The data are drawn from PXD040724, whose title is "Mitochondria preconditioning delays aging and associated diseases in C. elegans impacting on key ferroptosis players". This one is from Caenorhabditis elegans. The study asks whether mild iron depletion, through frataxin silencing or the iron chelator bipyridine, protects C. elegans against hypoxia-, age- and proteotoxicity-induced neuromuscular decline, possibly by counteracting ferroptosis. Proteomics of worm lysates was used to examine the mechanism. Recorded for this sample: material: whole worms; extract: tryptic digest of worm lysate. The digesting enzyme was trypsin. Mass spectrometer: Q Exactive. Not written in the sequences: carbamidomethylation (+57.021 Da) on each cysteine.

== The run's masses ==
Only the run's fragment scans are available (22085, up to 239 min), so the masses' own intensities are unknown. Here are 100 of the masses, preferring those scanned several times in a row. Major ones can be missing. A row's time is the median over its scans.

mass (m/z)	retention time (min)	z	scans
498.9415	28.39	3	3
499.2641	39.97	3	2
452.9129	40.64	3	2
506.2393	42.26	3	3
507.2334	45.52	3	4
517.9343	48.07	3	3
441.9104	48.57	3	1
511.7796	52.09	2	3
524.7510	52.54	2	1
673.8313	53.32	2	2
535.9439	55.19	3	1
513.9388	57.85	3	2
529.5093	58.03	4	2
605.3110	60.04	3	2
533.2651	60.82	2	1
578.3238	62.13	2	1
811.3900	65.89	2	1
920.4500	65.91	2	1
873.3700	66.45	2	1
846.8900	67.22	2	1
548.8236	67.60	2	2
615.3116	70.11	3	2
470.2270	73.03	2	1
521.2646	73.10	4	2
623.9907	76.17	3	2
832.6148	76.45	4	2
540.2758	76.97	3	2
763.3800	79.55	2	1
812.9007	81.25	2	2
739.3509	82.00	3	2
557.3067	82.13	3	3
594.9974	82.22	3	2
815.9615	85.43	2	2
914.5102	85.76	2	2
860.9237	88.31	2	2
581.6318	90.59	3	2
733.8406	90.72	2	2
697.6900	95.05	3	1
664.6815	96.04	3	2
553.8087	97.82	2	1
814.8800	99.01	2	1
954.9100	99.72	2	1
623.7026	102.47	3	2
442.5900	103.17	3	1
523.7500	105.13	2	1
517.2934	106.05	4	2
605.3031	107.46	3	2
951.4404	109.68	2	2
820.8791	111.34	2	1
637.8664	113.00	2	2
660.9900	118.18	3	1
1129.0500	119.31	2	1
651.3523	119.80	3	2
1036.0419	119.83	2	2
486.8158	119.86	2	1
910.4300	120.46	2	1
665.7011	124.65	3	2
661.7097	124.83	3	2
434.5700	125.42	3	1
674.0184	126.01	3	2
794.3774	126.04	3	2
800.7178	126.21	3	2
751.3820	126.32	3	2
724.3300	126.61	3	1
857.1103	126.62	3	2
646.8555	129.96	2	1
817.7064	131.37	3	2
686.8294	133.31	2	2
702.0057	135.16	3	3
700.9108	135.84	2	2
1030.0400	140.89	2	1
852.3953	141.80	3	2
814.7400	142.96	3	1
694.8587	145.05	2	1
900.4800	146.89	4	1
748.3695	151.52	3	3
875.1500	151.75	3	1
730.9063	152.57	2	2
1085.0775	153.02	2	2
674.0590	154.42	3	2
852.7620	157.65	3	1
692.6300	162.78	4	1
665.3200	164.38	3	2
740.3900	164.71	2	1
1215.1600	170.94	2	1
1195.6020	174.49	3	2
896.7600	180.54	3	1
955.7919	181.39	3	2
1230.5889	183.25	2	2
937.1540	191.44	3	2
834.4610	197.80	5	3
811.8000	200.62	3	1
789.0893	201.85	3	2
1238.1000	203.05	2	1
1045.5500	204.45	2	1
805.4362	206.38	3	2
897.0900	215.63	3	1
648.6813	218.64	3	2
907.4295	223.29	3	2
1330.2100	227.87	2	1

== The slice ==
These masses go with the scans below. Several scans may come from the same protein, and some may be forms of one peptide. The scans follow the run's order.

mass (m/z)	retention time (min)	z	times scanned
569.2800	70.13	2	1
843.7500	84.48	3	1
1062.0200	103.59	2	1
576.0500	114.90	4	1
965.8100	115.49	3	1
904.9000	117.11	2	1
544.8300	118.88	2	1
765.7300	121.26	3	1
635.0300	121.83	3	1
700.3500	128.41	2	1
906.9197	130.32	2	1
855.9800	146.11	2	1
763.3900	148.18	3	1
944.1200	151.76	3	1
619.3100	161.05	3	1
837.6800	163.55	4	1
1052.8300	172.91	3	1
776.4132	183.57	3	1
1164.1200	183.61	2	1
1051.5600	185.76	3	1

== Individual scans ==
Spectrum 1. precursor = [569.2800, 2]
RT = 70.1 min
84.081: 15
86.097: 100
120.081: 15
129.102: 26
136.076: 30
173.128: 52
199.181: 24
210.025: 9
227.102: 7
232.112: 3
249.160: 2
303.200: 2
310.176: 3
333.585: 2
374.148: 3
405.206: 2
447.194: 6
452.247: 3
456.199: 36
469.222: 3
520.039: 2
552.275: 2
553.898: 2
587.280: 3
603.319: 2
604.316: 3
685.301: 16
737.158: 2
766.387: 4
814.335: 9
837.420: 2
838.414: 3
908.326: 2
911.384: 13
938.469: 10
Proposed sequence: LLPESEYMR
Confidence in the match: high
Interpreted peaks: 86.097 is immonium L/I | 456.199 is y7^2 | 136.076 is immonium Y | 199.181 is a2 | 685.301 is y5 | 911.384 is y7 | 814.335 is y6 | 227.102 is PE internal | 447.194 is y7-H2O^2 | 469.222 is y3

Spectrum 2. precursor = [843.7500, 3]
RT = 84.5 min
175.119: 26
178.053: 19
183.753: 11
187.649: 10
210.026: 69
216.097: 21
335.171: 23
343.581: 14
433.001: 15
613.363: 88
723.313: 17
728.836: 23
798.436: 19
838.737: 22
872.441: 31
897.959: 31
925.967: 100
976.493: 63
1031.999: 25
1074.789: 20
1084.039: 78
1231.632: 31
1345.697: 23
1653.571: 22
Proposed sequence: TGGFSQTGPTLHNPYKDDPILDR
Confidence in the match: high
Interpreted peaks: 925.967 is y16^2 | 613.363 is y5 | 1084.039 is y19^2 | 976.493 is y17^2 | 1231.632 is y10 | 175.119 is y1 | 1031.999 is y18-NH3^2 | 216.097 is b3

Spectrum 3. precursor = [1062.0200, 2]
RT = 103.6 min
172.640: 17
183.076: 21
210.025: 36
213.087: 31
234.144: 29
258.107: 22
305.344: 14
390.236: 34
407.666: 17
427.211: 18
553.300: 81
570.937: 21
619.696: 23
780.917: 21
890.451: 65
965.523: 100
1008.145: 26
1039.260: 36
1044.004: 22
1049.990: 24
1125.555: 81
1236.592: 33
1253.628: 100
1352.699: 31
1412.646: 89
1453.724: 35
Proposed sequence: ENTPDLTVQCPTTIYGVSK
Confidence in the match: high
Interpreted peaks: 965.523 is y9 | 1253.628 is y11 | 553.300 is y5 | 1125.555 is y10 | 1453.724 is y13 | 390.236 is y4 | 1236.592 is y11-NH3 | 213.087 is PD internal | 1352.699 is y12 | 234.144 is y2

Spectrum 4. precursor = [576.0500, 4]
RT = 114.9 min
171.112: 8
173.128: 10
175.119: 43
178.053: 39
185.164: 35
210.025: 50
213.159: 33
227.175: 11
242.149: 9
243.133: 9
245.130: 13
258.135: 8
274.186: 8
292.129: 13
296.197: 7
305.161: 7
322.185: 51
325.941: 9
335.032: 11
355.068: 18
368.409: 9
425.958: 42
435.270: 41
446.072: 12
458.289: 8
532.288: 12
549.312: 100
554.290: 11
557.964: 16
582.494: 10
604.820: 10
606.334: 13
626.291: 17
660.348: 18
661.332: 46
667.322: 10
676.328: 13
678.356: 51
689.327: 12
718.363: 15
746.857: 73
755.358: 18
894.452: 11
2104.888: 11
Proposed sequence: no confident match

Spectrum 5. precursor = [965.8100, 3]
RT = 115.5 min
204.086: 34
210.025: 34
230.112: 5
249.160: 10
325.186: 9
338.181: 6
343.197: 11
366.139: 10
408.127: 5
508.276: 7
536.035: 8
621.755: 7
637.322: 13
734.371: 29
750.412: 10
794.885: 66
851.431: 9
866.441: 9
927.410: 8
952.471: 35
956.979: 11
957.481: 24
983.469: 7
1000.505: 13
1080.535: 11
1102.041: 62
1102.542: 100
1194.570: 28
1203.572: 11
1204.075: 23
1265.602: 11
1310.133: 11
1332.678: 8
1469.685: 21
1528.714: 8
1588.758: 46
Proposed sequence: IYSGALLIDHASDSSVANQSDIEVAYR with an M+1 precursor
Confidence in the match: high
Interpreted peaks: 952.471 is y8 | 1194.570 is y10 | 637.322 is y5 | 1080.535 is y9 | 1265.602 is y11 | 249.160 is a2 | 750.412 is y6 | 338.181 is y2

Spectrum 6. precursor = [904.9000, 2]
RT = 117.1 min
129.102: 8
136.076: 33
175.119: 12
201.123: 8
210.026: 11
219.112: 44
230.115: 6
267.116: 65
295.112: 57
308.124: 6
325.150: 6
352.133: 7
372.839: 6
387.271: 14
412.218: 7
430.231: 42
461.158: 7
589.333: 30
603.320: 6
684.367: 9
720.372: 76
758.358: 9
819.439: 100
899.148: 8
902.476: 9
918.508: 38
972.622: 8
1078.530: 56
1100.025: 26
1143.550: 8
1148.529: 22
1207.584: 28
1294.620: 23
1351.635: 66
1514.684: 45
Proposed sequence: YMYGSECVVMSDIVR
Confidence in the match: very high
Interpreted peaks: 819.439 is y7 | 720.372 is y6 | 1351.635 is y12 | 267.116 is a2 | 295.112 is b2 | 1078.530 is y9 | 1514.684 is y13 | 918.508 is y8 | 136.076 is immonium Y | 589.333 is y5 | 1207.584 is y10 | 1294.620 is y11 | 387.271 is y3 | 175.119 is y1 | 352.133 is MYG internal | 308.124 is YGS internal

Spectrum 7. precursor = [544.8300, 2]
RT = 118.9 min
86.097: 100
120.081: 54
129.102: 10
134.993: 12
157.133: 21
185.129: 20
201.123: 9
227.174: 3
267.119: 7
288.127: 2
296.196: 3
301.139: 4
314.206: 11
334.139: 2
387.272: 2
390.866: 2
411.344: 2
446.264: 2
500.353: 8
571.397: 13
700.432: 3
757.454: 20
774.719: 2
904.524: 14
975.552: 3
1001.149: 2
Proposed sequence: LAFGEALVLR
Confidence in the match: very high
Interpreted peaks: 86.097 is immonium L/I | 120.081 is immonium F | 157.133 is a2 | 185.129 is b2 | 757.454 is y7 | 904.524 is y8 | 571.397 is y5 | 500.353 is y4 | 700.432 is y6 | 975.552 is y9 | 387.272 is y3 | 334.139 is FGE internal

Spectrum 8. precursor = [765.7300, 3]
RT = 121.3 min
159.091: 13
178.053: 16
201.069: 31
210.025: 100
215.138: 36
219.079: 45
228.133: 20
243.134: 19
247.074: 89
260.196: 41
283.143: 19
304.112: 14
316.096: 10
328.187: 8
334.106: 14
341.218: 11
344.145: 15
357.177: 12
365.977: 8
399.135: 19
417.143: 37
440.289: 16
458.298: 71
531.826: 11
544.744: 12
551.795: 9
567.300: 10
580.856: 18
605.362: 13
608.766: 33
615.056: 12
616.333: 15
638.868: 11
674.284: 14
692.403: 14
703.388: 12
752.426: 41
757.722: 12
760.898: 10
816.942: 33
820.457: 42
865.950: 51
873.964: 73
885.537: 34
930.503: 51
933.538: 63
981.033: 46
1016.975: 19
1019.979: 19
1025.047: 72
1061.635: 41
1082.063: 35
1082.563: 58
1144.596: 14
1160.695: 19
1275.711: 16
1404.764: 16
Proposed sequence: no reliable match

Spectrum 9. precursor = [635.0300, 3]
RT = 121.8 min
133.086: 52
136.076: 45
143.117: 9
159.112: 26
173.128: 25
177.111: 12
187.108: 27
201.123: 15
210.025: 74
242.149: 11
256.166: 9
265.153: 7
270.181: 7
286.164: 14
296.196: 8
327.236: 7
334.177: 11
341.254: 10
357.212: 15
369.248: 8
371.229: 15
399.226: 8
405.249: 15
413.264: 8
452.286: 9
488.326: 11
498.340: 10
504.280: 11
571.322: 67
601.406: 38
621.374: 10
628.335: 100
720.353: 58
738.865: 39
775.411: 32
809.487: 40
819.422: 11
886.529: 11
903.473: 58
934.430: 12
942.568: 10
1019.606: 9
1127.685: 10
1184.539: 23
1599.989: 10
Proposed sequence: LKVFIPSTIGAFGPTTPR with an M+1 precursor
Confidence in the match: high
Interpreted peaks: 628.335 is y6 | 571.322 is y5 | 903.473 is y9 | 601.406 is b5 | 775.411 is y7 | 286.164 is y5^2 | 488.326 is b4 | 242.149 is IGA internal | 886.529 is b8 | 341.254 is b3 | 1127.685 is b11 | 399.226 is IPST internal

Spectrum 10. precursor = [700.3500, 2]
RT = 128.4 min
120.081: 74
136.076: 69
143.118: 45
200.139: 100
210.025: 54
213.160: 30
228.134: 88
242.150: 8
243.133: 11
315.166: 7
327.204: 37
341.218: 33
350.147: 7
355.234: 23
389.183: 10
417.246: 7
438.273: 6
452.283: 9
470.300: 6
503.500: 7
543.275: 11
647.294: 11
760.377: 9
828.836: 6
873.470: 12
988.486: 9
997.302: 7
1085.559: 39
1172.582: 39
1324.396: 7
Proposed sequence: NISPDLLDDLER
Confidence in the match: high
Interpreted peaks: 200.139 is a2 | 228.134 is b2 | 1085.559 is y9 | 1172.582 is y10 | 873.470 is y7 | 647.294 is y5 | 543.275 is y9^2 | 243.133 is LE internal | 760.377 is y6 | 988.486 is y8 | 315.166 is b3 | 417.246 is y3

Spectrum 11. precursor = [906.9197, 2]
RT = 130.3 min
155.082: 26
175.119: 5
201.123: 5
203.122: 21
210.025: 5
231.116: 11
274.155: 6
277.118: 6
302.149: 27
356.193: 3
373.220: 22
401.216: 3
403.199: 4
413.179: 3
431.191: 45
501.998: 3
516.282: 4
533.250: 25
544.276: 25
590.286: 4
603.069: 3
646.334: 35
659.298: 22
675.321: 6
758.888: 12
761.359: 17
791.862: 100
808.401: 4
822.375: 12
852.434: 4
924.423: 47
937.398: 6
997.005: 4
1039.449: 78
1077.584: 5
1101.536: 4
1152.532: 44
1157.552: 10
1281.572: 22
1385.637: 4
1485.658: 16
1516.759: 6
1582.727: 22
Proposed sequence: VMPGFEIDYDICPTR
Confidence in the match: very high
Interpreted peaks: 791.862 is y13^2 | 1039.449 is y8 | 924.423 is y7 | 431.191 is PGFE internal | 1152.532 is y9 | 646.334 is y5 | 302.149 is PGF internal | 155.082 is PG internal | 533.250 is y4 | 544.276 is PGFEI internal | 659.298 is PGFEID internal | 373.220 is y3 | 1281.572 is y10 | 1582.727 is y13 | 203.122 is a2 | 761.359 is y6 | 1485.658 is y12 | 231.116 is b2 | 277.118 is FE internal | 175.119 is y1 | 356.193 is y3-NH3

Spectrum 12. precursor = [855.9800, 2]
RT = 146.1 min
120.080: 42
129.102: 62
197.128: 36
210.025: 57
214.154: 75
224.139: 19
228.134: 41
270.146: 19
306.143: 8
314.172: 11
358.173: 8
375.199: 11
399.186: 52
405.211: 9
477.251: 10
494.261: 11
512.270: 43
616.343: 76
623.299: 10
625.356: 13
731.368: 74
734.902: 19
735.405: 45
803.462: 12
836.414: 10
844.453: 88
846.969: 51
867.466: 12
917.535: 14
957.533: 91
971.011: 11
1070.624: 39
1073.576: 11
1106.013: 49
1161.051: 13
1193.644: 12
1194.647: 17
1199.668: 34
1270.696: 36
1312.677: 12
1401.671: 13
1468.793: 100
Proposed sequence: QLPTAELLLDGAIAER with an M+1 precursor
Confidence in the match: very high
Interpreted peaks: 1468.793 is y14 | 957.533 is y9 | 844.453 is y8 | 616.343 is y6 | 214.154 is a2 | 731.368 is y7 | 399.186 is PTAE internal | 846.969 is parent-NH3^2 | 735.405 is b7-H2O | 512.270 is PTAEL internal | 1070.624 is y10 | 1270.696 is y12 | 1199.668 is y11 | 734.902 is y14^2 | 270.146 is PTA internal | 224.139 is b2-H2O | 625.356 is PTAELL internal | 375.199 is y3 | 494.261 is b5-NH3 | 314.172 is AEL internal | 623.299 is b6-NH3 | 358.173 is y3-NH3

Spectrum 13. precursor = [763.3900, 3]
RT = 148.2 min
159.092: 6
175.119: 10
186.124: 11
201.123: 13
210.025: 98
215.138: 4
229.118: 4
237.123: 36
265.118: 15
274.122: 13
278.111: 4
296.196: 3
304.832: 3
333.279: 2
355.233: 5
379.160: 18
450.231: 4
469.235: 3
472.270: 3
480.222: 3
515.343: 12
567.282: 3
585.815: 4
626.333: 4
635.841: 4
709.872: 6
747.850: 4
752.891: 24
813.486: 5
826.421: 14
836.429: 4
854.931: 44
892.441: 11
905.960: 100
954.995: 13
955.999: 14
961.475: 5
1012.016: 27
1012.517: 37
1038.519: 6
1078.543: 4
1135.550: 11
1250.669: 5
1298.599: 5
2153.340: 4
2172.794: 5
Proposed sequence: TYNVTGFSFTPEEIADAIRR with an M+1 precursor
Confidence in the match: high
Interpreted peaks: 854.931 is y15^2 | 1012.517 is y18^2 iso1 | 237.123 is a2 | 1012.016 is y18^2 | 752.891 is y13^2 | 379.160 is b3 | 265.118 is b2 | 826.421 is y14^2 | 954.995 is y17^2 | 515.343 is y4 | 175.119 is y1 | 635.841 is y11^2 | 472.270 is y8^2

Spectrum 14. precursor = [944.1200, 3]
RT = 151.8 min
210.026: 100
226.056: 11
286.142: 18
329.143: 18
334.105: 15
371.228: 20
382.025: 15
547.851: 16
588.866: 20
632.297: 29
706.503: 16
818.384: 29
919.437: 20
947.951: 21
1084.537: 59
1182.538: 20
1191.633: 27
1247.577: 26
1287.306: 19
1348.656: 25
Proposed sequence: LGDLIEKADEILDDQENTWNGANEK
Confidence in the match: low
Interpreted peaks: 1084.537 is b10 | 632.297 is y6 | 818.384 is y7 | 947.951 is b17-NH3^2 | 919.437 is y8 | 371.228 is IEK internal | 286.142 is b3

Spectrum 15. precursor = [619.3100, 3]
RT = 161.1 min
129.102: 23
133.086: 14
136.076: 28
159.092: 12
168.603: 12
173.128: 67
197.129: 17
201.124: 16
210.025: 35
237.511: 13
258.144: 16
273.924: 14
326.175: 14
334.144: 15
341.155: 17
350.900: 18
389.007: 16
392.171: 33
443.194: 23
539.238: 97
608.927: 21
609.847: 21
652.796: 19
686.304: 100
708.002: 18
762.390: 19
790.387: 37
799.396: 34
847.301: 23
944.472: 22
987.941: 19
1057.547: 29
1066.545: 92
Proposed sequence: SLFSAHFPGILFFGCR
Confidence in the match: high
Interpreted peaks: 686.304 is y5 | 539.238 is y4 | 1066.545 is y9 | 173.128 is a2 | 790.387 is b7 | 799.396 is y6 | 392.171 is y3 | 1057.547 is b10 | 944.472 is b9 | 762.390 is a7 | 201.124 is b2

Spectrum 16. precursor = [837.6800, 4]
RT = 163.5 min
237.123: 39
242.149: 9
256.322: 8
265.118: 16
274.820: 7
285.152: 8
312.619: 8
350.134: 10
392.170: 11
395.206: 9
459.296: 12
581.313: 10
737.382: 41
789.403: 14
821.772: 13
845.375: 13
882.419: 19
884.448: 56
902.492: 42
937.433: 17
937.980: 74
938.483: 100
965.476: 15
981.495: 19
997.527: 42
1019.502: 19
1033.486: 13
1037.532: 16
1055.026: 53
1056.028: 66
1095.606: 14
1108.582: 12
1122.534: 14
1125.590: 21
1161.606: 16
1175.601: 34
Proposed sequence: SMRFPGIISATKPGGGTTDYAIQIFYDALQK with an M+1 precursor
Confidence in the match: high
Interpreted peaks: 938.483 is b19^2 iso1 | 937.980 is b19^2 | 884.448 is y7 | 1055.026 is b21^2 | 997.527 is y8 | 902.492 is b8 | 737.382 is y6 | 1175.601 is b23^2 | 1125.590 is y9 | 1019.502 is b20^2 | 1161.606 is b11 | 789.403 is b7 | 821.772 is b24^3 | 459.296 is y4 | 1108.582 is y9-NH3 | 581.313 is b11^2 | 350.134 is DYA internal | 395.206 is b7^2 | 242.149 is IQ internal

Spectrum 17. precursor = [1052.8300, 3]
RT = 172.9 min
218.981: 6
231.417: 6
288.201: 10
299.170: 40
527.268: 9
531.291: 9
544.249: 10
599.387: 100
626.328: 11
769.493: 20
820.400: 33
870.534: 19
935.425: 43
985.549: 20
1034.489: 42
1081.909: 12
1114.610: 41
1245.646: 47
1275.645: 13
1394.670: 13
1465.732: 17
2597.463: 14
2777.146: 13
Proposed sequence: QAVPMVSEGIECFGGQGYMEDTGLPTLLR with an M+1 precursor
Confidence in the match: moderate
Close rivals: QAVPMVSEGIECFGGQ[+0.9840]GYMEDTGLPTLLR - very low
The extra dalton could be deamidation or an isotope peak.
Interpreted peaks under the best match: 599.387 is y5 | 1245.646 is y11 | 1114.610 is y10 | 299.170 is b3 | 985.549 is y9 | 769.493 is y7 | 870.534 is y8 | 1465.732 is y13 | 626.328 is b6 | 288.201 is y2 | 527.268 is b5

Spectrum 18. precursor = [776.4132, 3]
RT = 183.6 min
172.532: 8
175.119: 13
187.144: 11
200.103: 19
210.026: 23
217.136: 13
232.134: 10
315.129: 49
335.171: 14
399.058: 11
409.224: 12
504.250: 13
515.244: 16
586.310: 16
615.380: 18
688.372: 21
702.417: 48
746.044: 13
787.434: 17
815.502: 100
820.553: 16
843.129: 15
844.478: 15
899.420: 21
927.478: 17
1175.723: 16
Proposed sequence: DAQVTPIWEGTTNVLSLDVLR
Confidence in the match: high
Interpreted peaks: 815.502 is y7 | 315.129 is b3 | 702.417 is y6 | 200.103 is AQ internal | 615.380 is y5 | 515.244 is b5 | 175.119 is y1

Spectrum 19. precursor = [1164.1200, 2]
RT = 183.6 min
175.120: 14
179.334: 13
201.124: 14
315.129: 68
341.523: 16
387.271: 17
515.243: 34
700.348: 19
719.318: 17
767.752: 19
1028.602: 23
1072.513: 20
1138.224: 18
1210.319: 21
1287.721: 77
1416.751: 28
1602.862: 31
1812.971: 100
Same neutral mass as scan 18, at another charge and at about the same time. Recurring here: that scan's b3, b5 and y1.
Proposed sequence: DAQVTPIWEGTTNVLSLDVLR
Confidence in the match: high
Interpreted peaks: 1812.971 is y16 | 1287.721 is y12 | 315.129 is b3 | 515.243 is b5 | 1602.862 is y14 | 1416.751 is y13 | 1028.602 is y9 | 387.271 is y3 | 175.120 is y1 | 201.124 is VT internal

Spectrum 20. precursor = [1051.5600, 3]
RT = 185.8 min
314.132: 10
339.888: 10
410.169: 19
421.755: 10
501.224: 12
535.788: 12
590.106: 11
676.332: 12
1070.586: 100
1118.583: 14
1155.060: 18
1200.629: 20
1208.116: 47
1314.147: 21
Proposed sequence: NIDTIVHFSALLSAVGETNVPLALQVNCR with an M+1 precursor
Confidence in the match: low
Close rivals: NIDTIVHFSALLSAVGETN[+0.9840]VPLALQVNCR - very low
The extra dalton could be deamidation or an isotope peak.
Interpreted peaks under the best match: 1070.586 is y9 | 676.332 is y5 | 535.788 is y9^2

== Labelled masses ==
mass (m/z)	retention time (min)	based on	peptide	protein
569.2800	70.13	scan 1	LLPESEYMR	acdh-11
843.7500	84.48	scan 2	TGGFSQTGPTLHNPYKDDPILDR	acdh-11
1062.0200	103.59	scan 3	ENTPDLTVQCPTTIYGVSK	L-threonine 3-dehydrogenase, mitochondrial (Q22945)
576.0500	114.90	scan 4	unlabelled	-
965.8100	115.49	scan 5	IYSGALLIDHASDSSVANQSDIEVAYR with an M+1 precursor	acdh-11
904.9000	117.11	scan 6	YMYGSECVVMSDIVR	L-threonine 3-dehydrogenase, mitochondrial (Q22945)
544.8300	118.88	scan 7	LAFGEALVLR	rsd-2
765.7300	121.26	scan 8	unlabelled	-
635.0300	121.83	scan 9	LKVFIPSTIGAFGPTTPR with an M+1 precursor	L-threonine 3-dehydrogenase, mitochondrial (Q22945)
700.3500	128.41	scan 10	NISPDLLDDLER	rsd-2
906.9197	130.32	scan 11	VMPGFEIDYDICPTR	L-threonine 3-dehydrogenase, mitochondrial (Q22945)
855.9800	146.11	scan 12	QLPTAELLLDGAIAER with an M+1 precursor	acdh-11
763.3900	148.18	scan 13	TYNVTGFSFTPEEIADAIRR with an M+1 precursor	L-threonine 3-dehydrogenase, mitochondrial (Q22945)
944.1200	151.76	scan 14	LGDLIEKADEILDDQENTWNGANEK (uncertain)	srlf-7, if the peptide is right
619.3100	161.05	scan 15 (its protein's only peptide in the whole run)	SLFSAHFPGILFFGCR	fre-1 (rests on one peptide)
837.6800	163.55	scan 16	SMRFPGIISATKPGGGTTDYAIQIFYDALQK with an M+1 precursor	L-threonine 3-dehydrogenase, mitochondrial (Q22945)
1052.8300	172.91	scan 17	QAVPMVSEGIECFGGQGYMEDTGLPTLLR with an M+1 precursor (uncertain)	acdh-11
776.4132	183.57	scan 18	DAQVTPIWEGTTNVLSLDVLR	acdh-11
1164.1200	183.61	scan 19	DAQVTPIWEGTTNVLSLDVLR	acdh-11
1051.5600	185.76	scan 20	NIDTIVHFSALLSAVGETNVPLALQVNCR with an M+1 precursor (uncertain)	L-threonine 3-dehydrogenase, mitochondrial (Q22945), if the peptide is right

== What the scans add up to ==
- Scans 1, 2, 5, 12, 17, 18 and 19: 6 peptides of Acyl-CoA dehydrogenase family member 11 (acdh-11, Q9XWZ2). These scans cover residues 32-54, 59-67, 300-315, 427-476 and 552-578 of its 617 residues.
- Scans 3, 6, 9, 11, 13 and 16: 6 peptides of L-threonine 3-dehydrogenase, mitochondrial (CELE_F08F3.4, Q22945). These scans cover residues 59-73, 145-181, 201-231 and 271-305 of its 358 residues. Scan 20 may belong here too.
- Scans 7 and 10: 2 peptides of RSD-2 domain-containing protein (rsd-2, Q9XUE3). These scans cover residues 1020-1029 and 1290-1301 of its 1319 residues.